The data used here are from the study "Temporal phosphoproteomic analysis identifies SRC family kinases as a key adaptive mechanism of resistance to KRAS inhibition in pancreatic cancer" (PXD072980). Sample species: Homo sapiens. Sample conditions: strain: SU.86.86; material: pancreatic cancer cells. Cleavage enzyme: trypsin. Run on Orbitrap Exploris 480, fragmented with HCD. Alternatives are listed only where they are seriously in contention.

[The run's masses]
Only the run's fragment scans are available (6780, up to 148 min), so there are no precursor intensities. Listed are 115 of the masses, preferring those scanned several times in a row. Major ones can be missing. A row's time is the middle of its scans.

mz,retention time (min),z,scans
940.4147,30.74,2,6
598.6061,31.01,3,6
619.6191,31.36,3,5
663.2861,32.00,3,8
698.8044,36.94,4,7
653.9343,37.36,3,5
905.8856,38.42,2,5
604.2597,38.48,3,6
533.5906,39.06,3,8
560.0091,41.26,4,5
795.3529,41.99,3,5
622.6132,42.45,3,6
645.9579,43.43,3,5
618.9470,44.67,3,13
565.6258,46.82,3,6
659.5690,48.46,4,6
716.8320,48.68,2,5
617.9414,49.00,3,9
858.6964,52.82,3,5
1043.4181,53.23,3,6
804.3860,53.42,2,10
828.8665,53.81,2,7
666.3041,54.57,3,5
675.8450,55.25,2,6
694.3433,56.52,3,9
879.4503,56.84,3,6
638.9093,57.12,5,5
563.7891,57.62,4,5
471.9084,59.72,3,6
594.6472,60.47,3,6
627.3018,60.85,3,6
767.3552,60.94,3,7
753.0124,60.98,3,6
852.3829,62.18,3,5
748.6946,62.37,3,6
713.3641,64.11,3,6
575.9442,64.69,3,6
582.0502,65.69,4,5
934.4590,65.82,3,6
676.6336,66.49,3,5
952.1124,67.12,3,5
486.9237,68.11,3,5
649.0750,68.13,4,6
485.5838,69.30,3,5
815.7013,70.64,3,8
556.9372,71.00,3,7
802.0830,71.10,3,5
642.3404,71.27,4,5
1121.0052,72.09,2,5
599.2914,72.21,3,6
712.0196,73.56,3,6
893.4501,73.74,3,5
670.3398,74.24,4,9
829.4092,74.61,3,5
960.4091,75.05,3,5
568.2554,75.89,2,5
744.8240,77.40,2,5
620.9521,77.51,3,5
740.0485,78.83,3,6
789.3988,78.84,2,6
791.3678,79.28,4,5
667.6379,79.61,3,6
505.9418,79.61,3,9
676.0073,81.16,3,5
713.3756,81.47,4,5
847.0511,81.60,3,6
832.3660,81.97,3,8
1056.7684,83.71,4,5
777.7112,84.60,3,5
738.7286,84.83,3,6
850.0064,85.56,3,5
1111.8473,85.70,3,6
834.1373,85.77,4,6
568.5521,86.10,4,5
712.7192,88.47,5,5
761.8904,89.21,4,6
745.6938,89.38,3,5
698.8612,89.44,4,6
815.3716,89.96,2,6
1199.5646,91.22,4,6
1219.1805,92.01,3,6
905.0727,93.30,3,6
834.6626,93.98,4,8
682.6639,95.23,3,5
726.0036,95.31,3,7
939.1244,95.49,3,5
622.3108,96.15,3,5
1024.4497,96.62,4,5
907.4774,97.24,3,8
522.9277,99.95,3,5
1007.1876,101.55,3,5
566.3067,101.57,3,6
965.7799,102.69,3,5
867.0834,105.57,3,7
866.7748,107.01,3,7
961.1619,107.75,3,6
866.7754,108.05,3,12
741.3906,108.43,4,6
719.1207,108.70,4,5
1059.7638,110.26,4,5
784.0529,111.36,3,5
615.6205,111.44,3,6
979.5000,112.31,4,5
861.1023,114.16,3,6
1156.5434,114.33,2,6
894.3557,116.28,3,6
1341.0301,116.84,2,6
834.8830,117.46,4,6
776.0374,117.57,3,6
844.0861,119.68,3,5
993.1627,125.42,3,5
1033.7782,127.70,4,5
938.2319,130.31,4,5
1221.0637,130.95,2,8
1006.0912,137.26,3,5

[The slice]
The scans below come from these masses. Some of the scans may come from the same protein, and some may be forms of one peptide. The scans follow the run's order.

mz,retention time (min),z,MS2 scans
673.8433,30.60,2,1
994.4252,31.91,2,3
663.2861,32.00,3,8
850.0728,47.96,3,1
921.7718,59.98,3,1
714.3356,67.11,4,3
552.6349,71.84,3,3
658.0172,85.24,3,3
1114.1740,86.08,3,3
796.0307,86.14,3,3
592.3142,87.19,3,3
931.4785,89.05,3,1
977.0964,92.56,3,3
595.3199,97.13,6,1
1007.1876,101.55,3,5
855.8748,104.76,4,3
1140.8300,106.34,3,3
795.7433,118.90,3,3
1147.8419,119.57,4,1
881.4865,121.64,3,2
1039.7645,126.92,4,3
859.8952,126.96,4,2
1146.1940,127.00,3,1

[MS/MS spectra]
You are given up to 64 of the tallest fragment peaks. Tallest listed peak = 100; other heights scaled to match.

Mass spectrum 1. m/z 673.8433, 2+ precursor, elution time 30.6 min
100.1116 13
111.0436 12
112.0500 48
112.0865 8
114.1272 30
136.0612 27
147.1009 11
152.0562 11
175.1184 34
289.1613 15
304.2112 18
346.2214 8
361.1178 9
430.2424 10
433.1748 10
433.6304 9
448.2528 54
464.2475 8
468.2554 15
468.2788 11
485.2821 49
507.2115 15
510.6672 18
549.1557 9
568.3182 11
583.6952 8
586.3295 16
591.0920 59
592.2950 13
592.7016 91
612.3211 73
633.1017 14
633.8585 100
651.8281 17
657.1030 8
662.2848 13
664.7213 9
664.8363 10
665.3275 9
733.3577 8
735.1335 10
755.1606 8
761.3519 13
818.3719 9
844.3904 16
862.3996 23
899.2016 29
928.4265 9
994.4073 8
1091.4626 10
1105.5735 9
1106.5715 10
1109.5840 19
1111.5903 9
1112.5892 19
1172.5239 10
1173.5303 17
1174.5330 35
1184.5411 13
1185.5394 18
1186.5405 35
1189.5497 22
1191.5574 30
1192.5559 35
What each peak is: 175.1184 is y_1 +R | 289.1613 is y_2 +N | 485.2821 is y_4 +PV | 586.3295 is y_5 +T | 928.4265 is y_7 +Y[Phospho]V | 662.2848 is b_2 +[TMTpro]-NY[Phospho] | 761.3519 is b_3 +V | 862.3996 is b_4 +T | 468.2554 is y_4-NH3 | 568.3182 is y_5-H2O | 844.3904 is b_4-H2O | 733.3577 is a_3 | 664.8363 is prec-H2O 2+ | 665.3275 is prec-NH3 2+ | 112.0865 is immonium R-NH3
Candidate: [TMTpro]-NY[Phospho]VTPVNR - 99%

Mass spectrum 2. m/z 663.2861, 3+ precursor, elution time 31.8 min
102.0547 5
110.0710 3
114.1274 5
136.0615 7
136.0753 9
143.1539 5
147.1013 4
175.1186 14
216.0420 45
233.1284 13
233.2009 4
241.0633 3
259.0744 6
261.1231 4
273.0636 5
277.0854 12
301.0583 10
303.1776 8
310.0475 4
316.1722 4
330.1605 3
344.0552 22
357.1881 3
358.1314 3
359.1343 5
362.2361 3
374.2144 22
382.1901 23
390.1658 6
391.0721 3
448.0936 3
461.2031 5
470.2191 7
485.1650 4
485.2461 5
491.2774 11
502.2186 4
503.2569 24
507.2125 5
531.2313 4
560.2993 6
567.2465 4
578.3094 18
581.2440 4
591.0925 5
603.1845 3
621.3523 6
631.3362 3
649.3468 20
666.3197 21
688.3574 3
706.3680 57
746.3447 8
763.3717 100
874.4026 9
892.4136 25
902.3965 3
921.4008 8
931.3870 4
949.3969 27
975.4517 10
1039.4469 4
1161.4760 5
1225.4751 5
What each peak is: 175.1186 is y_1 +R | 303.1776 is y_2 +Q | 374.2144 is y_3 +A | 503.2569 is y_4 +E | 666.3197 is y_5 +Y | 763.3717 is y_6 +P | 382.1901 is y_6 2+ | 892.4136 is y_7 +E | 1039.4469 is y_8 +M[Oxidation] | 362.2361 is b_1 +[TMTpro]-G | 491.2774 is b_2 +E | 578.3094 is b_3 +S | 649.3468 is b_4 +A | 706.3680 is b_5 +G | 949.3969 is b_6 +Y[Phospho] | 1225.4751 is b_8 +M[Oxidation]E | 357.1881 is y_3-NH3 | 485.2461 is y_4-H2O | 746.3447 is y_6-NH3 | 874.4026 is y_7-H2O | 975.4517 is y_8-CH4SO | 560.2993 is b_3-H2O | 631.3362 is b_4-H2O | 688.3574 is b_5-H2O | 931.3870 is b_6-H2O | 1161.4760 is b_8-CH4SO | 621.3523 is a_4 | 921.4008 is a_6 | 233.1284 is internal PY-CO | 259.0744 is internal M[Oxidation]E-H2O | 261.1231 is internal PY | 273.0636 is internal GY[Phospho]-CO | 277.0854 is internal M[Oxidation]E | 301.0583 is internal GY[Phospho] | 390.1658 is internal EPY | 391.0721 is internal Y[Phospho]M[Oxidation] | 448.0936 is internal GY[Phospho]M[Oxidation] | 461.2031 is internal PYEA | 102.0547 is immonium E | 136.0753 is immonium Y | 216.0420 is immonium Y(ph)
Candidate: [TMTpro]-GESAGY[Phospho]M[Oxidation]EPYEAQR - 99%

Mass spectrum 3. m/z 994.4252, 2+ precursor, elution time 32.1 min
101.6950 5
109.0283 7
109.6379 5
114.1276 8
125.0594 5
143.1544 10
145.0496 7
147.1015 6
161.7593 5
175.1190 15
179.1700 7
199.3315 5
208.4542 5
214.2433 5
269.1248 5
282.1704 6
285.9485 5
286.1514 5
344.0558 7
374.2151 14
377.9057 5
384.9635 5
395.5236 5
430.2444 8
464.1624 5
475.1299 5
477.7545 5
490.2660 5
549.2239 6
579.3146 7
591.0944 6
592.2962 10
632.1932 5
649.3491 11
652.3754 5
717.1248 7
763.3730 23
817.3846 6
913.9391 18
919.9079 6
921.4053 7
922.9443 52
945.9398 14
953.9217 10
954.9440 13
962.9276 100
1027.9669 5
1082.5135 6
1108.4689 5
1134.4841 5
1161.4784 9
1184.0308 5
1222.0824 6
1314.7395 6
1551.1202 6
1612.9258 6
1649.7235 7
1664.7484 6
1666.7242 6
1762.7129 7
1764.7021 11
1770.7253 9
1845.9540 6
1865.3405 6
The same neutral mass as scan 2, at another charge and at about the same time. Shared peaks include that scan's b_4, y_1, y_3 and y_6.
What each peak is: 175.1190 is y_1 +R | 374.2151 is y_3 +AQ | 763.3730 is y_6 +PYE | 649.3491 is b_4 | 286.1514 is y_2-NH3 | 1161.4784 is b_8-CH4SO
Candidate: [TMTpro]-GESAGY[Phospho]M[Oxidation]EPYEAQR - 90%

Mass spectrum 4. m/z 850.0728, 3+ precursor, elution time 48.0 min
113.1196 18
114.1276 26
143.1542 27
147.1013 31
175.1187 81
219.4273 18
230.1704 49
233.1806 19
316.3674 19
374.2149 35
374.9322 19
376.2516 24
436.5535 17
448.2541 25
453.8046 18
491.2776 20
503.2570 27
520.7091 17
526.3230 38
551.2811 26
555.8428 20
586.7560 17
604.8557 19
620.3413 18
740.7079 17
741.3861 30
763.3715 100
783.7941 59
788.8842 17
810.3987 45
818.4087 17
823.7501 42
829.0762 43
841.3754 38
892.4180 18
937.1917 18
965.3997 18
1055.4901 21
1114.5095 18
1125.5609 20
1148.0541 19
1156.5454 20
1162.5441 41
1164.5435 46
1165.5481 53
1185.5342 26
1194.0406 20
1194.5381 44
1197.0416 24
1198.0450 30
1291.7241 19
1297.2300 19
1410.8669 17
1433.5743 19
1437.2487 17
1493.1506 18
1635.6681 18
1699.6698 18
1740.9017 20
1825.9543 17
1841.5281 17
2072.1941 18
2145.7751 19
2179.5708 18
Relative to scan 2, this peptide measures about 560.36 Da heavier. Recurring here: that scan's y_1, y_3, y_4, y_6 and y_7.
What each peak is: 175.1187 is y_1 +R | 374.2149 is y_3 +AQ | 503.2570 is y_4 +E | 763.3715 is y_6 +PY | 892.4180 is y_7 +E | 376.2516 is b_1 +[TMTpro]-A | 526.3230 is b_5 2+ | 1433.5743 is y_12-CH4SO | 1114.5095 is b_15-H2O 2+
Candidate: [TMTpro]-AGK[TMTpro]GESAGY[Phospho]M[Oxidation]EPYEAQR - 85%; else another sequence or form - 15%

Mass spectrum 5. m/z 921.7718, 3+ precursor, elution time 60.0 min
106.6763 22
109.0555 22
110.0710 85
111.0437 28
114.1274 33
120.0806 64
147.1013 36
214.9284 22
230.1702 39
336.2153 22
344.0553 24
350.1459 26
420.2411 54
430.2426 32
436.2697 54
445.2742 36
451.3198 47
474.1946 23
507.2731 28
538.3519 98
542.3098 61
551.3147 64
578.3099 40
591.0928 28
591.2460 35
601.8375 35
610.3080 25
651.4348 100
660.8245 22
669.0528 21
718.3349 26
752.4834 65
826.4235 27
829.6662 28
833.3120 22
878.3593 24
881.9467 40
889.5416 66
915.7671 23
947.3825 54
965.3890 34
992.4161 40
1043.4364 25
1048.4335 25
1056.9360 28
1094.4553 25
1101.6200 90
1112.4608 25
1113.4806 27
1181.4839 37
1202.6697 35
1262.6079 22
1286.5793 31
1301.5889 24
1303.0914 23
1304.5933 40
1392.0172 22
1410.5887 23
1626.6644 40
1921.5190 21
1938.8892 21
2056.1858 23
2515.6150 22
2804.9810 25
What each peak is: 451.3198 is y_1 +K[TMTpro] | 538.3519 is y_2 +S | 651.4348 is y_3 +L | 752.4834 is y_4 +T | 889.5416 is y_5 +H | 445.2742 is y_5 2+ | 1101.6200 is y_7 +PD | 551.3147 is y_7 2+ | 1202.6697 is y_8 +T | 601.8375 is y_8 2+ | 826.4235 is y_13 2+ | 420.2411 is b_1 +[TMTpro]-D | 507.2731 is b_2 +S | 578.3099 is b_3 +A | 878.3593 is b_5 +Y[Phospho]G | 965.3890 is b_6 +S | 1112.4608 is b_7 +F | 1056.9360 is b_17 2+ | 1113.4806 is b_18 2+ +L | 436.2697 is y_5-H2O 2+ | 542.3098 is y_7-H2O 2+ | 947.3825 is b_6-H2O | 1094.4553 is b_7-H2O | 1181.4839 is b_8-H2O | 915.7671 is prec-H2O 3+ | 350.1459 is internal PDH | 110.0710 is immonium H | 120.0806 is immonium F
Candidate: [TMTpro]-DSAY[Phospho]GSFSTSSSTPDHTLSK[TMTpro] - 99%

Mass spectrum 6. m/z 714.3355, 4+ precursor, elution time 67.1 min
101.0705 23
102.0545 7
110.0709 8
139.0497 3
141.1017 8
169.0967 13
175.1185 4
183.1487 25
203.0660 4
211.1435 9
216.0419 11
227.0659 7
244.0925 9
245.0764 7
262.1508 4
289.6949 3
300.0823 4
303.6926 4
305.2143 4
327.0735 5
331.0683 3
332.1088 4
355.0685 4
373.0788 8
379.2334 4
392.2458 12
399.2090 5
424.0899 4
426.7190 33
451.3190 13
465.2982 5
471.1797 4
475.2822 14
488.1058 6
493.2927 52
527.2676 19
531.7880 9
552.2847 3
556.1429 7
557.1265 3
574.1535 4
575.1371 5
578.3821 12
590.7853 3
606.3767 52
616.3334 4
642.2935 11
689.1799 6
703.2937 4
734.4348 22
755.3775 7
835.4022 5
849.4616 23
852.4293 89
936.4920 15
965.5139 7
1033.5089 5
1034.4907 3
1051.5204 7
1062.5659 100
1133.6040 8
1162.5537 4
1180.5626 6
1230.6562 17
What each peak is: 175.1185 is y_1 +R | 262.1508 is y_2 +S | 399.2090 is y_3 +H | 527.2676 is y_4 +Q | 642.2935 is y_5 +D | 755.3775 is y_6 +L | 852.4293 is y_7 +P | 426.7190 is y_7 2+ | 965.5139 is y_8 +L | 1062.5659 is y_9 +P | 531.7880 is y_9 2+ | 1133.6040 is y_10 +A | 1230.6562 is y_11 +P | 392.2458 is b_1 +[TMTpro]-S | 493.2927 is b_2 +T | 606.3767 is b_3 +L | 734.4348 is b_4 +Q | 849.4616 is b_5 +D | 936.4920 is b_6 +S | 1051.5204 is b_7 +D | 1180.5626 is b_8 +E | 835.4022 is y_7-NH3 | 475.2822 is b_2-H2O | 1033.5089 is b_7-H2O | 1034.4907 is b_7-NH3 | 1162.5537 is b_8-H2O | 465.2982 is a_2 | 578.3821 is a_3 | 141.1017 is internal PA-CO | 169.0967 is internal PA | 183.1487 is internal PL-CO | 203.0660 is internal DS | 211.1435 is internal PL | 227.0659 is internal DE-H2O | 244.0925 is internal QD | 245.0764 is internal DE | 331.0683 is internal Y[Phospho]S | 332.1088 is internal SDE | 355.0685 is internal EY[Phospho]-H2O | 373.0788 is internal EY[Phospho] | 379.2334 is internal PAPL | 488.1058 is internal DEY[Phospho] | 574.1535 is internal EY[Phospho]SN | 575.1371 is internal SDEY[Phospho] | 101.0705 is immonium Q | 102.0545 is immonium E | 110.0709 is immonium H | 216.0419 is immonium Y(ph) | 305.2143 is whole tag
Candidate: [TMTpro]-STLQDSDEY[Phospho]SNPAPLPLDQHSR - 90%; else [TMTpro]-STLQDSDEYS[Phospho]NPAPLPLDQHSR - 5%
The fragments leave the site open.

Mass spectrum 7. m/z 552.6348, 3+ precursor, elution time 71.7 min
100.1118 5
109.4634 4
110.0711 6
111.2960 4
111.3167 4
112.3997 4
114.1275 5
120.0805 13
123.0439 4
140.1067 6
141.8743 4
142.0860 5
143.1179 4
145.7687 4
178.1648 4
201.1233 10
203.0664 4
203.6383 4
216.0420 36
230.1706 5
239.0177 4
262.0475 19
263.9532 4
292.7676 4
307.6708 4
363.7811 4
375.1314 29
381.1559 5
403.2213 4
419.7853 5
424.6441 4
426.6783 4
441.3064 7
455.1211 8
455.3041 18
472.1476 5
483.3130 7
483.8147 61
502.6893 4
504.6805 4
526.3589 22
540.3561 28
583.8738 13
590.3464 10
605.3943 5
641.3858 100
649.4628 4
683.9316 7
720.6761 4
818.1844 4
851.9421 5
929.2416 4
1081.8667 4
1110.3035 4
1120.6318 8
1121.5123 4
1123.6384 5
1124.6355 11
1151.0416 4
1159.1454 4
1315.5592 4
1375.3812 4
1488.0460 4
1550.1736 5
What each peak is: 262.0475 is y_1 +Y[Phospho] | 375.1314 is y_2 +L | 419.7853 is b_2 2+ +[TMTpro]-K[TMTpro]T | 455.3041 is b_3 2+ +A | 483.8147 is b_4 2+ +G | 540.3561 is b_5 2+ +L | 583.8738 is b_6 2+ +S | 641.3858 is b_7 2+ +D | 472.1476 is y_3-H2O | 201.1233 is internal LS | 203.0664 is internal SD | 216.0420 is immonium Y(ph)
Candidate: [TMTpro]-K[TMTpro]TAGLSDLY[Phospho] - 99%

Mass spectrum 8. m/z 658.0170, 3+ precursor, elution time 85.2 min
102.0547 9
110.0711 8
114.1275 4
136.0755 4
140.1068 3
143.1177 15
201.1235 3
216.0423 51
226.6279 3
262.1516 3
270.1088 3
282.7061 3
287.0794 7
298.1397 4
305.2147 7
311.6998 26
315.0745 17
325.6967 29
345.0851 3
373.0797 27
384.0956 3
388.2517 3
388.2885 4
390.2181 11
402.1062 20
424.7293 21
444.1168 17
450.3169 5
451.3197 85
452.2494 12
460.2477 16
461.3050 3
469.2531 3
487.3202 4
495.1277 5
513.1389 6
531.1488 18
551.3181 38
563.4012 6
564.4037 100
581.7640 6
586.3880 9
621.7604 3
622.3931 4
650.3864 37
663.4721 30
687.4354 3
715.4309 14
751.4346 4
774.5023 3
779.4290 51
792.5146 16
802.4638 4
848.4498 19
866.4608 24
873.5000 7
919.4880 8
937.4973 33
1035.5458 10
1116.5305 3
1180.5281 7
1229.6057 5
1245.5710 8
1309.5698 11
What each peak is: 451.3197 is y_1 +K[TMTpro] | 564.4037 is y_2 +I | 282.7061 is y_2 2+ | 663.4721 is y_3 +V | 792.5146 is y_4 +E | 1035.5458 is y_5 +Y[Phospho] | 452.2494 is b_1 +[TMTpro]-M[Oxidation] | 551.3181 is b_2 +V | 650.3864 is b_3 +V | 779.4290 is b_4 +E | 866.4608 is b_5 +S | 937.4973 is b_6 +A | 1180.5281 is b_7 +Y[Phospho] | 1309.5698 is b_8 +E | 774.5023 is y_4-H2O | 388.2517 is y_4-NH3 2+ | 487.3202 is b_2-CH4SO | 586.3880 is b_3-CH4SO | 715.4309 is b_4-CH4SO | 802.4638 is b_5-CH4SO | 848.4498 is b_5-H2O | 873.5000 is b_6-CH4SO | 919.4880 is b_6-H2O | 1116.5305 is b_7-CH4SO | 1245.5710 is b_8-CH4SO | 622.3931 is a_3 | 751.4346 is a_4 | 287.0794 is internal AY[Phospho]-CO | 315.0745 is internal AY[Phospho] | 345.0851 is internal Y[Phospho]E-CO | 373.0797 is internal Y[Phospho]E | 384.0956 is internal SAY[Phospho]-H2O | 402.1062 is internal SAY[Phospho] | 444.1168 is internal AY[Phospho]E | 531.1488 is internal ESAY[Phospho] | 102.0547 is immonium E | 136.0755 is immonium Y | 216.0423 is immonium Y(ph) | 305.2147 is whole tag
Candidate: [TMTpro]-M[Oxidation]VVESAY[Phospho]EVIK[TMTpro] - 99%

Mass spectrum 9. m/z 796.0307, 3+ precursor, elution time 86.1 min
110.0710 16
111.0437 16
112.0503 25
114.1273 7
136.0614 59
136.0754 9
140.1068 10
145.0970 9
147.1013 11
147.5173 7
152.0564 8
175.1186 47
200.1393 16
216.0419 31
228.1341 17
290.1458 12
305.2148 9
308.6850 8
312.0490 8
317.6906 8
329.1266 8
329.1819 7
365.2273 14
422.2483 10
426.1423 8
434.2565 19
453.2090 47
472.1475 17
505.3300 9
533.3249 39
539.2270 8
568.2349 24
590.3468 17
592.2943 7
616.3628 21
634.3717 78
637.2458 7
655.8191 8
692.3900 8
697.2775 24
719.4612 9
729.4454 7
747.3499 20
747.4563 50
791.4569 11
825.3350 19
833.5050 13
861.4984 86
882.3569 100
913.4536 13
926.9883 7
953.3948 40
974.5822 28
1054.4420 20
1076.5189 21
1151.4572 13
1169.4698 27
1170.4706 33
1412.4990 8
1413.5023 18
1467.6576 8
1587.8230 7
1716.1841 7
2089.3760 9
What each peak is: 175.1186 is y_1 +R | 290.1458 is y_2 +D | 453.2090 is y_3 +Y | 568.2349 is y_4 +D | 697.2775 is y_5 +E | 825.3350 is y_6 +Q | 882.3569 is y_7 +G | 953.3948 is y_8 +A | 1054.4420 is y_9 +T | 1169.4698 is y_10 +D | 1412.4990 is y_11 +Y[Phospho] | 434.2565 is b_1 +[TMTpro]-E | 533.3249 is b_2 +V | 634.3717 is b_3 +T | 747.4563 is b_4 +L | 861.4984 is b_5 +N | 974.5822 is b_6 +L | 1151.4572 is y_10-H2O | 616.3628 is b_3-H2O | 729.4454 is b_4-H2O | 505.3300 is a_2 | 719.4612 is a_4 | 833.5050 is a_5 | 200.1393 is internal LN-CO | 228.1341 is internal LN | 329.1819 is internal TLN | 472.1475 is internal LY[Phospho]D | 136.0754 is immonium Y | 216.0419 is immonium Y(ph) | 305.2148 is whole tag | 1170.4706 is y_10 M+1
Candidate: [TMTpro]-EVTLNLY[Phospho]DTAGQEDYDR - 99%

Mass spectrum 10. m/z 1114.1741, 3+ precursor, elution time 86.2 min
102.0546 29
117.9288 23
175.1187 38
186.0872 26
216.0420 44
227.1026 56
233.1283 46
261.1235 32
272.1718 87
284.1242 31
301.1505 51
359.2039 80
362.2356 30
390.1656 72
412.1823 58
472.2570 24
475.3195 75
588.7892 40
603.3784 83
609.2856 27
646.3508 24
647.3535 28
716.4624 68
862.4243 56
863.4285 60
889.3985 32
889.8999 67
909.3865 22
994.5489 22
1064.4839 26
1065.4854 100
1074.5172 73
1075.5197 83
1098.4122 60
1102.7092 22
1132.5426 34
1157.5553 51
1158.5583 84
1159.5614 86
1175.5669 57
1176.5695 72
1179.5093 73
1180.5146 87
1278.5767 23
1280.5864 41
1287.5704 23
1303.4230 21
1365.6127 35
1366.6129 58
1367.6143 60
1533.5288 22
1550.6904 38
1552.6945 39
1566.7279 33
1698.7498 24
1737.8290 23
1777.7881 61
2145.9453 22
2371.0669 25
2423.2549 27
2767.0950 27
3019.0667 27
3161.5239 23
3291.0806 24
What each peak is: 175.1187 is y_1 +R | 272.1718 is y_2 +P | 359.2039 is y_3 +S | 646.3508 is y_6 +STV | 862.4243 is y_8 +SE | 1064.4839 is y_10 +SD | 1179.5093 is y_11 +D | 1278.5767 is y_12 +V | 1365.6127 is y_13 +S | 1550.6904 is y_15 +GQ | 362.2356 is b_1 +[TMTpro]-G | 475.3195 is b_2 +I | 603.3784 is b_3 +Q | 716.4624 is b_4 +L | 1074.5172 is b_6 +Y[Phospho]D | 1175.5669 is b_7 +T | 1157.5553 is b_7-H2O | 284.1242 is internal PEG | 390.1656 is internal PYE | 412.1823 is internal PEGQ | 102.0546 is immonium E | 216.0420 is immonium Y(ph) | 863.4285 is y_8 M+1 | 1075.5197 is b_6 M+1 | 1176.5695 is b_7 M+1 | 1180.5146 is y_11 M+1 | 1366.6129 is y_13 M+1 | 1367.6143 is y_13 M+2
Candidate: [TMTpro]-GIQLY[Phospho]DTPYEPEGQSVDSDSESTVSPR - 99%

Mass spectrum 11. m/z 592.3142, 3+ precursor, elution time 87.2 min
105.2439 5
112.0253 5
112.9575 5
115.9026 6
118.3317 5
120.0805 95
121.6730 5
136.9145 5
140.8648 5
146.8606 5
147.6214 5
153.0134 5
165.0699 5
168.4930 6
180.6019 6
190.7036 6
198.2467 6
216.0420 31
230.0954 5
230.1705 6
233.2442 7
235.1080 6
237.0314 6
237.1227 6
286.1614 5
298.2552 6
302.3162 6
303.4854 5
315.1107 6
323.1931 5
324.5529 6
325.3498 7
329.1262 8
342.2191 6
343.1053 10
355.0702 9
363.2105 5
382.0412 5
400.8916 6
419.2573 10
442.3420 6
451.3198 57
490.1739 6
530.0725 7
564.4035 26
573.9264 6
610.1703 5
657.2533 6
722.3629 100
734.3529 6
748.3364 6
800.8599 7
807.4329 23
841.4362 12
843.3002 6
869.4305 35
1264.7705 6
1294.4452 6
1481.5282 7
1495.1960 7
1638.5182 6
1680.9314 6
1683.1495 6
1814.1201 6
What each peak is: 451.3198 is y_1 +K[TMTpro] | 564.4035 is y_2 +L | 807.4329 is y_3 +Y[Phospho] | 419.2573 is b_1 +[TMTpro]-N | 722.3629 is b_4 +TSD | 869.4305 is b_5 +F | 841.4362 is a_5 | 315.1107 is internal VY[Phospho]-CO | 343.1053 is internal VY[Phospho] | 490.1739 is internal FVY[Phospho] | 120.0805 is immonium F | 216.0420 is immonium Y(ph)
Candidate: [TMTpro]-NTSDFVY[Phospho]LK[TMTpro] - 99%

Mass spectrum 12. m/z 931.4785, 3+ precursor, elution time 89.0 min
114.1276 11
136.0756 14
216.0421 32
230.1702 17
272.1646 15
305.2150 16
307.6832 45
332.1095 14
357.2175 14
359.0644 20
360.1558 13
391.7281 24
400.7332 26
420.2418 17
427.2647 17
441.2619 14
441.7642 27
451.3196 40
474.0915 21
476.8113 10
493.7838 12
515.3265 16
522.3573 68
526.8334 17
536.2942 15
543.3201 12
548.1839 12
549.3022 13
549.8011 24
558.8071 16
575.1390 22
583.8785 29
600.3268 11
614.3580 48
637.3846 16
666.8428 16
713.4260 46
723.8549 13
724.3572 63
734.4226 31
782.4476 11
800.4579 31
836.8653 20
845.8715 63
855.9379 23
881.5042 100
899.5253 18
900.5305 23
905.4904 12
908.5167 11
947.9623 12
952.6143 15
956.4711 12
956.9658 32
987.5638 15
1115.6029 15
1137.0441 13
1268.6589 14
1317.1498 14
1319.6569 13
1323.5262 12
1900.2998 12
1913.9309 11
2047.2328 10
What each peak is: 451.3196 is y_1 +K[TMTpro] | 522.3573 is y_2 +A | 637.3846 is y_3 +D | 881.5042 is y_5 +PF | 420.2418 is b_1 +[TMTpro]-D | 526.8334 is b_4 2+ +K[TMTpro]VT | 956.4711 is b_11 2+ | 360.1558 is internal DPF | 474.0915 is internal DDY[Phospho] | 136.0756 is immonium Y | 216.0421 is immonium Y(ph) | 305.2150 is whole tag
Candidate: [TMTpro]-DK[TMTpro]VTIADDY[Phospho]SDPFDAK[TMTpro] - 85%; else another sequence or form - 15%

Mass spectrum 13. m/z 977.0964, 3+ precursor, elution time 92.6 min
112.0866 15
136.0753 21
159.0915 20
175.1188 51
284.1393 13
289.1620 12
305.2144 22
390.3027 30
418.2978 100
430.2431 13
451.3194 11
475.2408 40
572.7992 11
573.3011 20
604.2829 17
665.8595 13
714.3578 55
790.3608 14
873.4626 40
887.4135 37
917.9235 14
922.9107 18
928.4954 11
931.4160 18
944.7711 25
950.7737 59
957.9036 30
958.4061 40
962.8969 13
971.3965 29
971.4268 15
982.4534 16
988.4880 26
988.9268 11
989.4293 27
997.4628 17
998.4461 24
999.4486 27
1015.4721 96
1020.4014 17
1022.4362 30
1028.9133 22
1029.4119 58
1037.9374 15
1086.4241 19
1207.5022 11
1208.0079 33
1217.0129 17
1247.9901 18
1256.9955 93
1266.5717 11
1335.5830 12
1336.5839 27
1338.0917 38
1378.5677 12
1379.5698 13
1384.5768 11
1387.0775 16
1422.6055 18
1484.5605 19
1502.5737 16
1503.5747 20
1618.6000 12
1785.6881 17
What each peak is: 175.1188 is y_1 +R | 289.1620 is y_2 +N | 475.2408 is y_3 +W | 604.2829 is y_4 +E | 790.3608 is y_5 +W | 887.4135 is y_6 +P | 1015.4721 is y_7 +Q | 1502.5737 is y_10 +EY[Phospho]D | 1785.6881 is y_13 +PAD | 971.3965 is y_14 2+ +R | 1028.9133 is y_15 2+ +D | 1086.4241 is y_16 2+ +D | 418.2978 is b_1 +[TMTpro]-L | 873.4626 is b_5 | 988.4880 is b_6 +D | 572.7992 is b_7 2+ +R | 714.3578 is b_10 2+ +PAD | 957.9036 is b_13 2+ +EY[Phospho]D | 997.4628 is y_7-H2O | 998.4461 is y_7-NH3 | 1484.5605 is y_10-H2O | 1020.4014 is y_15-NH3 2+ | 1247.9901 is y_19-NH3 2+ | 390.3027 is a_1 | 971.4268 is prec-NH3 3+ | 284.1393 is internal PW | 112.0866 is immonium R-NH3 | 136.0753 is immonium Y | 159.0915 is immonium W | 305.2144 is whole tag | 958.4061 is b_13 2+ M+1 | 999.4486 is y_7-NH3 M+1 | 1503.5747 is y_10 M+1
Candidate: [TMTpro]-LPQDDDRPADEY[Phospho]DQPWEWNR - 99%

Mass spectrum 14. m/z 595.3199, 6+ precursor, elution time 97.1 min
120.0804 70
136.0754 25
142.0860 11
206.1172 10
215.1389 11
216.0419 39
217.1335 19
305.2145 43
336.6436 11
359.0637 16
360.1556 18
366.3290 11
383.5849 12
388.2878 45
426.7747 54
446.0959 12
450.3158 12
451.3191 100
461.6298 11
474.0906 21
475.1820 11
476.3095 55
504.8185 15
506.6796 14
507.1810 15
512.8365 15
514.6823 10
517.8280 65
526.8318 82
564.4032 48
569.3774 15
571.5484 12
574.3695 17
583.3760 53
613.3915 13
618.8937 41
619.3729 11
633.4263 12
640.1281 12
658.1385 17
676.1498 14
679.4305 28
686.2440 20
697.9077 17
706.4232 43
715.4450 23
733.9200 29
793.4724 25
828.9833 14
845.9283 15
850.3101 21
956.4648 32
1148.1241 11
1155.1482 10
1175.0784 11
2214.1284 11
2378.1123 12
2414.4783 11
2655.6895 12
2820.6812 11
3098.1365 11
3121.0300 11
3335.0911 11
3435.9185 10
Compared with scan 12, this peptide measures about 774.46 Da heavier. Shared peaks include that scan's b_4 2+, b_11 2+ and y_1.
What each peak is: 451.3191 is y_1 +K[TMTpro] | 564.4032 is y_2 +L | 679.4305 is y_3 +D | 793.4724 is y_4 +N | 613.3915 is y_5 2+ +K[TMTpro] | 706.4232 is y_7 2+ +DA | 426.7747 is b_2 2+ +[TMTpro]-DK[TMTpro] | 476.3095 is b_3 2+ +V | 526.8318 is b_4 2+ +T | 583.3760 is b_5 2+ +I | 618.8937 is b_6 2+ +A | 733.9200 is b_8 2+ +DD | 956.4648 is b_11 2+ +Y[Phospho]SD | 697.9077 is y_7-NH3 2+ | 517.8280 is b_4-H2O 2+ | 574.3695 is b_5-H2O 2+ | 215.1389 is internal TI | 359.0637 is internal DY[Phospho] | 360.1556 is internal DPF | 446.0959 is internal DY[Phospho]S | 474.0906 is internal DDY[Phospho] | 475.1820 is internal DPFD | 619.3729 is internal DAK[TMTpro] | 633.4263 is internal K[TMTpro]VT | 120.0804 is immonium F | 136.0754 is immonium Y | 216.0419 is immonium Y(ph) | 305.2145 is whole tag
Candidate: [TMTpro]-DK[TMTpro]VTIADDY[Phospho]SDPFDAK[TMTpro]NDLK[TMTpro] - 98%

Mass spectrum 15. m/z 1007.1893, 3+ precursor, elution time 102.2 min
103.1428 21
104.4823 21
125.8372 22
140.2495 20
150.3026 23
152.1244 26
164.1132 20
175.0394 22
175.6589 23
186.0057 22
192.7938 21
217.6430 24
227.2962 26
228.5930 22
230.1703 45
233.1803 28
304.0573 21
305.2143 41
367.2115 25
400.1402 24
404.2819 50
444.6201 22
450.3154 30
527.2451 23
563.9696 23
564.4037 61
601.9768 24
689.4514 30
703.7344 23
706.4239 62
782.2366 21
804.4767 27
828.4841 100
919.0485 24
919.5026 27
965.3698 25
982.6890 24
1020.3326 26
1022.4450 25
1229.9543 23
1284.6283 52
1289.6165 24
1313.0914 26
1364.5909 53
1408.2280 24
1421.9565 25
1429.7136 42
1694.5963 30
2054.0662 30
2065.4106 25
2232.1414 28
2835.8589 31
What each peak is: 564.4037 is y_2 +LK[TMTpro] | 706.4239 is y_7 2+ | 828.4841 is y_9 2+ +PF | 404.2819 is b_1 +[TMTpro]-V | 689.4514 is b_4 +TIA | 804.4767 is b_5 +D | 919.5026 is b_6 +D | 1364.5909 is b_9 +Y[Phospho]SD | 305.2143 is whole tag
Candidate: [TMTpro]-VTIADDY[Phospho]SDPFDAK[TMTpro]NDLK[TMTpro] - 90%

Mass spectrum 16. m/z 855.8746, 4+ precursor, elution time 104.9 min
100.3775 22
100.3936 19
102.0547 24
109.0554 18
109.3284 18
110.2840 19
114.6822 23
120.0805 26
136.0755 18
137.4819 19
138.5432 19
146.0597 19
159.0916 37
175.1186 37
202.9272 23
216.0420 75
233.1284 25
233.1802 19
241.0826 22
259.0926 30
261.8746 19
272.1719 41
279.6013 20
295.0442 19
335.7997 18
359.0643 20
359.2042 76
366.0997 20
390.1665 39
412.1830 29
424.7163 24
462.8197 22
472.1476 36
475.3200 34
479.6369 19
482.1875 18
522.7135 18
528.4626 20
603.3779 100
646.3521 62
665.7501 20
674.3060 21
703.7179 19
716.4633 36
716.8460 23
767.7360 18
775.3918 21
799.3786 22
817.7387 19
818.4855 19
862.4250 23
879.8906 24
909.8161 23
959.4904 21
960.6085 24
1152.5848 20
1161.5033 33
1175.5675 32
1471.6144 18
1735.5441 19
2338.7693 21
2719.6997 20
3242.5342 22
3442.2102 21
Against scan 10, this peptide measures about 79.97 Da heavier. Recurring here: scan 10's b_3, b_4, b_7, y_1, y_2, y_3, y_6 and y_8.
What each peak is: 175.1186 is y_1 +R | 272.1719 is y_2 +P | 359.2042 is y_3 +S | 646.3521 is y_6 +STV | 775.3918 is y_7 +E | 862.4250 is y_8 +S | 475.3200 is b_2 +[TMTpro]-GI | 603.3779 is b_3 +Q | 716.4633 is b_4 +L | 959.4904 is b_5 +Y[Phospho] | 1175.5675 is b_7 +DT | 1161.5033 is y_11-H3PO4 | 674.3060 is y_13-H3PO4 2+ | 879.8906 is y_17-H3PO4 2+ | 390.1665 is internal PYE | 412.1830 is internal PEGQ | 472.1476 is internal LY[Phospho]D | 102.0547 is immonium E | 136.0755 is immonium Y | 216.0420 is immonium Y(ph)
Candidate: [TMTpro]-GIQLY[Phospho]DTPYEPEGQSVDS[Phospho]DSESTVSPR - 80%; else [TMTpro]-GIQLY[Phospho]DTPY[Phospho]EPEGQSVDSDSESTVSPR - 10%; else [TMTpro]-GIQLY[Phospho]DTPYEPEGQS[Phospho]VDSDSESTVSPR - 5%
The fragments leave the site open.

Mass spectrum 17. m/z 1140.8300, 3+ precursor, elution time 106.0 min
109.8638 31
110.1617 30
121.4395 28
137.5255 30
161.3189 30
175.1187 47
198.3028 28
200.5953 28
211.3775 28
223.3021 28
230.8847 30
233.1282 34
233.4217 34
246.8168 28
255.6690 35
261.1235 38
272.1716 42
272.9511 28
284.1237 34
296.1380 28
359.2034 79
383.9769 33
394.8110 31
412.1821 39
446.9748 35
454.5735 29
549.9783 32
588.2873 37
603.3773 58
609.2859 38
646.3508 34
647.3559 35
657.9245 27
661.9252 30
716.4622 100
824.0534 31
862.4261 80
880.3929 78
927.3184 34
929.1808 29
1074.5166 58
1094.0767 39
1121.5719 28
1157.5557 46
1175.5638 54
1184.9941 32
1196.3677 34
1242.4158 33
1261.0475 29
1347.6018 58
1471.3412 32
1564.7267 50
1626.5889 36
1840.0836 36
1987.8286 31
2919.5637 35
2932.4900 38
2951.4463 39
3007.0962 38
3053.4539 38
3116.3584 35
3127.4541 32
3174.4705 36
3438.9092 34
Relative to scan 10, this peptide measures about 79.97 Da heavier. The peaks in common include that scan's b_4, b_6, b_7, y_1, y_2, y_3, y_6 and y_8.
What each peak is: 175.1187 is y_1 +R | 272.1716 is y_2 +P | 359.2034 is y_3 +S | 646.3508 is y_6 +STV | 862.4261 is y_8 +SE | 603.3773 is b_3 +[TMTpro]-GIQ | 716.4622 is b_4 +L | 1074.5166 is b_6 +Y[Phospho]D | 1175.5638 is b_7 +T | 1564.7267 is b_10 +PYE | 1347.6018 is y_13-H3PO4 | 1157.5557 is b_7-H2O | 284.1237 is internal PEG | 412.1821 is internal PEGQ
Candidate: [TMTpro]-GIQLY[Phospho]DTPYEPEGQSVDS[Phospho]DSESTVSPR - 80%; else [TMTpro]-GIQLY[Phospho]DTPYEPEGQS[Phospho]VDSDSESTVSPR - 10%
The fragments leave the site open.

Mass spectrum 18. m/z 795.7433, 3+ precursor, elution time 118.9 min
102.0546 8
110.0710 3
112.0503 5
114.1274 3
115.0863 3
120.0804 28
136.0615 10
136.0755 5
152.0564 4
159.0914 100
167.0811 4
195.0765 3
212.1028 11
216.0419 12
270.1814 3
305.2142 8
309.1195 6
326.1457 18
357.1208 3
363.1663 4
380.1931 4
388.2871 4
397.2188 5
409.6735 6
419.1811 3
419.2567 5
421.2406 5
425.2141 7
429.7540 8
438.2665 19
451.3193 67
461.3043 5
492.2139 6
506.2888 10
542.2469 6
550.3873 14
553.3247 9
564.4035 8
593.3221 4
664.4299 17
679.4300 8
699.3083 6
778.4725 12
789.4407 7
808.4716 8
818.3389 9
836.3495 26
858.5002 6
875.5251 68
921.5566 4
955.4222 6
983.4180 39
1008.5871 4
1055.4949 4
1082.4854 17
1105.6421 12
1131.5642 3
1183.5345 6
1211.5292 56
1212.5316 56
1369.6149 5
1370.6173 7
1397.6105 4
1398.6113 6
What each peak is: 451.3193 is y_1 +K[TMTpro] | 550.3873 is y_2 +V | 664.4299 is y_3 +N | 778.4725 is y_4 +N | 875.5251 is y_5 +P | 438.2665 is y_5 2+ | 419.2567 is b_1 +[TMTpro]-N | 506.2888 is b_2 +S | 593.3221 is b_3 +S | 836.3495 is b_4 +Y[Phospho] | 983.4180 is b_5 +F | 1082.4854 is b_6 +V | 1211.5292 is b_7 +E | 1397.6105 is b_8 +W | 858.5002 is y_5-NH3 | 429.7540 is y_5-NH3 2+ | 818.3389 is b_4-H2O | 955.4222 is a_5 | 1183.5345 is a_7 | 1369.6149 is a_8 | 212.1028 is internal PN | 326.1457 is internal PNN | 425.2141 is internal PNNV | 102.0546 is immonium E | 120.0804 is immonium F | 136.0755 is immonium Y | 159.0914 is immonium W | 216.0419 is immonium Y(ph) | 305.2142 is whole tag | 1212.5316 is b_7 M+1 | 1370.6173 is a_8 M+1
Candidate: [TMTpro]-NSSY[Phospho]FVEWIPNNVK[TMTpro] - 99%

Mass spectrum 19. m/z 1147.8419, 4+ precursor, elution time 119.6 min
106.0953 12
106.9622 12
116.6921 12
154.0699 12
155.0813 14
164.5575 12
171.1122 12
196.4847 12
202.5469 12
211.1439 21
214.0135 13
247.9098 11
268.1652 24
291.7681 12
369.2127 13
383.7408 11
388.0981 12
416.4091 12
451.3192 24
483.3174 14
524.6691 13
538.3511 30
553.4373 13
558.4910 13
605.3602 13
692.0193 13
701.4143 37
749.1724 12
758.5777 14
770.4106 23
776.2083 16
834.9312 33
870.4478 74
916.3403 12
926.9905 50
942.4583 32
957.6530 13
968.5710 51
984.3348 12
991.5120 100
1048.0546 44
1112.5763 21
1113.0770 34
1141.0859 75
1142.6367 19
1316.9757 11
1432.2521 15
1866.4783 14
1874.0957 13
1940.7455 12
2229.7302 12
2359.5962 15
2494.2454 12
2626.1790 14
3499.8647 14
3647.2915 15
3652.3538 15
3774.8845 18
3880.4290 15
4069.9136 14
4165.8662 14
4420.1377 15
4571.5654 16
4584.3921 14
What each peak is: 451.3192 is y_1 +K[TMTpro] | 538.3511 is y_2 +S | 701.4143 is y_3 +Y | 968.5710 is y_6 +PGL | 1142.6367 is y_8 +SS | 942.4583 is y_15 2+ | 2494.2454 is y_21 | 483.3174 is b_3 2+ +[TMTpro]-K[TMTpro]LD | 770.4106 is b_8 2+ | 834.9312 is b_9 2+ +E | 870.4478 is b_10 2+ +A | 926.9905 is b_11 2+ +L | 991.5120 is b_12 2+ +E | 1048.0546 is b_13 2+ +L | 1112.5763 is b_14 2+ +E | 1141.0859 is b_15 2+ +G | 155.0813 is internal GP | 171.1122 is internal GL | 211.1439 is internal PL | 268.1652 is internal GPL | 369.2127 is internal ITPG | 1113.0770 is b_14 2+ M+1
Candidate: [TMTpro]-K[TMTpro]LDDQSEDEALELEGPLITPGSGSIY[Phospho]SSPGLYSK[TMTpro] - 90%

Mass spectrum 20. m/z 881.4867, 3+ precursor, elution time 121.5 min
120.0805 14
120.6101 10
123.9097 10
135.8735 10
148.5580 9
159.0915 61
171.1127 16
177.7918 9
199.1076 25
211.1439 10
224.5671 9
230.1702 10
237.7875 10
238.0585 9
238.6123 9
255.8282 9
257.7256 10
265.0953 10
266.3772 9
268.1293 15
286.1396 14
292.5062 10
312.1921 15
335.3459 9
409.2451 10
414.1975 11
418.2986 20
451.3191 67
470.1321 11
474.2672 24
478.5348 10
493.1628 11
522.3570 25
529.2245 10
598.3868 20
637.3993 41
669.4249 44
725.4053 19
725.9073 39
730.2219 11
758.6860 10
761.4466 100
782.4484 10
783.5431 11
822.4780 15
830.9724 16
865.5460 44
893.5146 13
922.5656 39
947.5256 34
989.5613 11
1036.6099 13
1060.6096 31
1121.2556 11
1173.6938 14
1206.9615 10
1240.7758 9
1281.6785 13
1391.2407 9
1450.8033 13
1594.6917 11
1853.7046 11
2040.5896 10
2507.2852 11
What each peak is: 451.3191 is y_1 +K[TMTpro] | 637.3993 is y_2 +W | 822.4780 is y_4 +NA | 893.5146 is y_5 +A | 1281.6785 is y_9 | 418.2986 is b_1 +[TMTpro]-I | 761.4466 is b_4 +NTQ | 947.5256 is b_5 +W | 1060.6096 is b_6 +L | 1173.6938 is b_7 +L | 159.0915 is immonium W
Candidate: [TMTpro]-INTQWLLTSGTTEANAWK[TMTpro] - 99%

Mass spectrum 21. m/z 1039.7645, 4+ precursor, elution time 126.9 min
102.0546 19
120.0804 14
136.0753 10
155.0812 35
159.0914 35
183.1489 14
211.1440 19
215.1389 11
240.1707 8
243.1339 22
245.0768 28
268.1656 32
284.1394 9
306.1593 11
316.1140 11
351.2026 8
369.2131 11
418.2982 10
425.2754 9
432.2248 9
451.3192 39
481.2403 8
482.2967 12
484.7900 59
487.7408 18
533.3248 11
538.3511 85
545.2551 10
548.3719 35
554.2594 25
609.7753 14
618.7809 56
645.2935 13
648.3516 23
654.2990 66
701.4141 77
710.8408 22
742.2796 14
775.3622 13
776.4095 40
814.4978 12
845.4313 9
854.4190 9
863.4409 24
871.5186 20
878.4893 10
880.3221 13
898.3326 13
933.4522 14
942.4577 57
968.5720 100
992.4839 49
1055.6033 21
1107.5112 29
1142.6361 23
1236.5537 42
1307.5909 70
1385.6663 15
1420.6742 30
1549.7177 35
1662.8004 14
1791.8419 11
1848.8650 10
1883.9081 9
Relative to scan 19, this peptide measures about 432.31 Da lighter. The peaks in common include that scan's y_1, y_2, y_3, y_6, y_8 and y_15 2+.
What each peak is: 451.3192 is y_1 +K[TMTpro] | 538.3511 is y_2 +S | 701.4141 is y_3 +Y | 814.4978 is y_4 +L | 871.5186 is y_5 +G | 968.5720 is y_6 +P | 484.7900 is y_6 2+ | 1055.6033 is y_7 +S | 1142.6361 is y_8 +S | 1385.6663 is y_9 +Y[Phospho] | 1883.9081 is y_15 | 942.4577 is y_15 2+ | 418.2982 is b_1 +[TMTpro]-L | 533.3248 is b_2 +D | 648.3516 is b_3 +D | 776.4095 is b_4 +Q | 863.4409 is b_5 +S | 992.4839 is b_6 +E | 1107.5112 is b_7 +D | 1236.5537 is b_8 +E | 1307.5909 is b_9 +A | 1420.6742 is b_10 +L | 1549.7177 is b_11 +E | 1662.8004 is b_12 +L | 1791.8419 is b_13 +E | 1848.8650 is b_14 +G | 933.4522 is y_15-H2O 2+ | 845.4313 is b_5-H2O | 155.0812 is internal GP | 183.1489 is internal PL-CO | 211.1440 is internal PL | 215.1389 is internal IT | 243.1339 is internal LE | 245.0768 is internal ED | 268.1656 is internal GPL | 316.1140 is internal DEA | 369.2131 is internal ITPG | 425.2754 is internal PLIT | 102.0546 is immonium E | 136.0753 is immonium Y
Candidate: [TMTpro]-LDDQSEDEALELEGPLITPGSGSIY[Phospho]SSPGLYSK[TMTpro] - 98%

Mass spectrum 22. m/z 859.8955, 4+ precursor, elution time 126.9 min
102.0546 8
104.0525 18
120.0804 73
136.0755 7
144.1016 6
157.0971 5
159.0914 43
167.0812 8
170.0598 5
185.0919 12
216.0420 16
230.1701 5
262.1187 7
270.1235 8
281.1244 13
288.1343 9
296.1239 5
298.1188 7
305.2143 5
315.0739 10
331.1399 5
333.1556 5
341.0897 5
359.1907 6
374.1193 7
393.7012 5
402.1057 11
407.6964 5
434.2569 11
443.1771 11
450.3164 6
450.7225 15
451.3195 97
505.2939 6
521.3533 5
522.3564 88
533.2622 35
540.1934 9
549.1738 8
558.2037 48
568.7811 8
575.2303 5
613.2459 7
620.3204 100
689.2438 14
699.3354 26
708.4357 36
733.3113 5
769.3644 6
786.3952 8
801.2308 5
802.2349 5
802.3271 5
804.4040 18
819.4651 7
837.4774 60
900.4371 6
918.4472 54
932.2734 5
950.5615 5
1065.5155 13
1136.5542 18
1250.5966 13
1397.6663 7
What each peak is: 451.3195 is y_1 +K[TMTpro] | 522.3564 is y_2 +A | 708.4357 is y_3 +W | 837.4774 is y_4 +E | 950.5615 is y_5 +I | 434.2569 is b_1 +[TMTpro]-E | 505.2939 is b_2 +A | 620.3204 is b_3 +D | 804.4040 is b_5 +PS | 918.4472 is b_6 +N | 1065.5155 is b_7 +F | 1136.5542 is b_8 +A | 1250.5966 is b_9 +N | 1397.6663 is b_10 +F | 819.4651 is y_4-H2O | 786.3952 is b_5-H2O | 900.4371 is b_6-H2O | 157.0971 is internal PS-CO | 167.0812 is internal PS-H2O | 185.0919 is internal PS | 262.1187 is internal NF | 315.0739 is internal FS[Phospho] | 333.1556 is internal NFA | 374.1193 is internal EED | 402.1057 is internal S[Phospho]AY | 443.1771 is internal PSEE | 549.1738 is internal FS[Phospho]AY | 558.2037 is internal PSEED | 689.2438 is internal PSEEDM | 102.0546 is immonium E | 104.0525 is immonium M | 120.0804 is immonium F | 136.0755 is immonium Y | 159.0914 is immonium W | 305.2143 is whole tag
Candidate: [TMTpro]-EADPSNFANFS[Phospho]AYPSEEDMIEWAK[TMTpro] - 50%; else [TMTpro]-EADPSNFANFSAY[Phospho]PSEEDMIEWAK[TMTpro] - 30%; else [TMTpro]-EADPSNFANFSAYPS[Phospho]EEDMIEWAK[TMTpro] - 15%
The fragments leave the site open.

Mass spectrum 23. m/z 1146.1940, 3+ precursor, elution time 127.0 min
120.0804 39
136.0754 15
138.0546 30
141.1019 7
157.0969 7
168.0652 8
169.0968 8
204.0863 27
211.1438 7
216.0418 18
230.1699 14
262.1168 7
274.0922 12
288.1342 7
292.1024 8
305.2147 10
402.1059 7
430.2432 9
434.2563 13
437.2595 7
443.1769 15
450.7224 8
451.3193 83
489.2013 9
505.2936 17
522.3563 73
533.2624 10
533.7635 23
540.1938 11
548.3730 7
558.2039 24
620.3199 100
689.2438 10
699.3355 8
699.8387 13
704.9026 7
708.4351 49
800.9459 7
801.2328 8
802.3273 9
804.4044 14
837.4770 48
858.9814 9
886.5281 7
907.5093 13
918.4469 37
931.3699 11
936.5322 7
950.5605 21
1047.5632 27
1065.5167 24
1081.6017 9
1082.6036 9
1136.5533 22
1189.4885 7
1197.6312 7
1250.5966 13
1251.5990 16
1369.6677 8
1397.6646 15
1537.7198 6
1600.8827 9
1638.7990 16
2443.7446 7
What each peak is: 451.3193 is y_1 +K[TMTpro] | 522.3563 is y_2 +A | 708.4351 is y_3 +W | 837.4770 is y_4 +E | 950.5605 is y_5 +I | 1081.6017 is y_6 +M | 1638.7990 is y_11 | 434.2563 is b_1 +[TMTpro]-E | 505.2936 is b_2 +A | 620.3199 is b_3 +D | 804.4044 is b_5 +PS | 918.4469 is b_6 +N | 1065.5167 is b_7 +F | 1136.5533 is b_8 +A | 1250.5966 is b_9 +N | 1397.6646 is b_10 +F | 1537.7198 is b_12-H2O | 1369.6677 is a_10 | 262.1168 is internal NF | 402.1059 is internal SAY[Phospho] | 443.1769 is internal PSEE | 489.2013 is internal EDMI | 558.2039 is internal PSEED | 689.2438 is internal PSEEDM | 120.0804 is immonium F | 136.0754 is immonium Y | 216.0418 is immonium Y(ph) | 305.2147 is whole tag | 1082.6036 is y_6 M+1 | 1251.5990 is b_9 M+1
Candidate: [TMTpro]-EADPSNFANFSAY[Phospho]PSEEDMIEWAK[TMTpro] - 85%; else [TMTpro]-EADPSNFANFS[Phospho]AYPSEEDMIEWAK[TMTpro] - 15%
The fragments leave the site open.

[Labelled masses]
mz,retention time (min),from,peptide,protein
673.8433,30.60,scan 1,[TMTpro]-NY[Phospho]VTPVNR,GRB2
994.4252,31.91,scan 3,[TMTpro]-GESAGY[Phospho]M[Oxidation]EPYEAQR,SHB
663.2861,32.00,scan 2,[TMTpro]-GESAGY[Phospho]M[Oxidation]EPYEAQR,SHB
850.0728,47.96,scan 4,[TMTpro]-AGK[TMTpro]GESAGY[Phospho]M[Oxidation]EPYEAQR,SHB
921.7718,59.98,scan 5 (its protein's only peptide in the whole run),[TMTpro]-DSAY[Phospho]GSFSTSSSTPDHTLSK[TMTpro],SHROOM2 (rests on one peptide)
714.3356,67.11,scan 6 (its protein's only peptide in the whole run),[TMTpro]-STLQDSDEY[Phospho]SNPAPLPLDQHSR (site uncertain),LPXN (rests on one peptide)
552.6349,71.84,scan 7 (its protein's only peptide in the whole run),[TMTpro]-K[TMTpro]TAGLSDLY[Phospho],TSG101 (rests on one peptide)
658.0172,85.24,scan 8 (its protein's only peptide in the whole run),[TMTpro]-M[Oxidation]VVESAY[Phospho]EVIK[TMTpro],LDHB (rests on one peptide)
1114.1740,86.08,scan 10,[TMTpro]-GIQLY[Phospho]DTPYEPEGQSVDSDSESTVSPR,SHB
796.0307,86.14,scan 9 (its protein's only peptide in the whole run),[TMTpro]-EVTLNLY[Phospho]DTAGQEDYDR,RHOF (rests on one peptide)
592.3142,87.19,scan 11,[TMTpro]-NTSDFVY[Phospho]LK[TMTpro],DLG1
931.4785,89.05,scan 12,[TMTpro]-DK[TMTpro]VTIADDY[Phospho]SDPFDAK[TMTpro],SHB
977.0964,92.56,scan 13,[TMTpro]-LPQDDDRPADEY[Phospho]DQPWEWNR,SHB
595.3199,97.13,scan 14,[TMTpro]-DK[TMTpro]VTIADDY[Phospho]SDPFDAK[TMTpro]NDLK[TMTpro],SHB
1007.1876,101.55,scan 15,[TMTpro]-VTIADDY[Phospho]SDPFDAK[TMTpro]NDLK[TMTpro],SHB
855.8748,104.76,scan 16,[TMTpro]-GIQLY[Phospho]DTPYEPEGQSVDS[Phospho]DSESTVSPR (site uncertain),SHB
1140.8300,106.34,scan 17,[TMTpro]-GIQLY[Phospho]DTPYEPEGQSVDS[Phospho]DSESTVSPR (site uncertain),SHB
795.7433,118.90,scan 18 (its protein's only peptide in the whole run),[TMTpro]-NSSY[Phospho]FVEWIPNNVK[TMTpro],TUBB4B (or a close relative) (rests on one peptide)
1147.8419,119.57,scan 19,[TMTpro]-K[TMTpro]LDDQSEDEALELEGPLITPGSGSIY[Phospho]SSPGLYSK[TMTpro],FERMT2
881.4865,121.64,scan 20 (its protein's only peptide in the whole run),[TMTpro]-INTQWLLTSGTTEANAWK[TMTpro],"Streptavidin (P22629) of Streptomyces avidinii, a contaminant (rests on one peptide)"
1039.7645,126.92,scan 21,[TMTpro]-LDDQSEDEALELEGPLITPGSGSIY[Phospho]SSPGLYSK[TMTpro],FERMT2
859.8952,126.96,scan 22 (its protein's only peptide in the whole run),[TMTpro]-EADPSNFANFS[Phospho]AYPSEEDMIEWAK[TMTpro] (site uncertain),EPS15 (rests on one peptide)
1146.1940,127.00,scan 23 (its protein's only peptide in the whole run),[TMTpro]-EADPSNFANFSAY[Phospho]PSEEDMIEWAK[TMTpro] (site uncertain),EPS15 (rests on one peptide)

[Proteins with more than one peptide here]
- Scans 2, 3, 4, 10, 12, 13, 14, 15, 16 and 17: 7 peptides of SH2 domain-containing adapter protein B (SHB, Q15464). These scans cover residues 238-257, 260-276, 293-319 and 325-344 of its 509 residues.
- Scans 19 and 21: 2 peptides of Fermitin family homolog 2 (FERMT2, Q96AC1). These scans cover residues 154-187 of its 680 residues.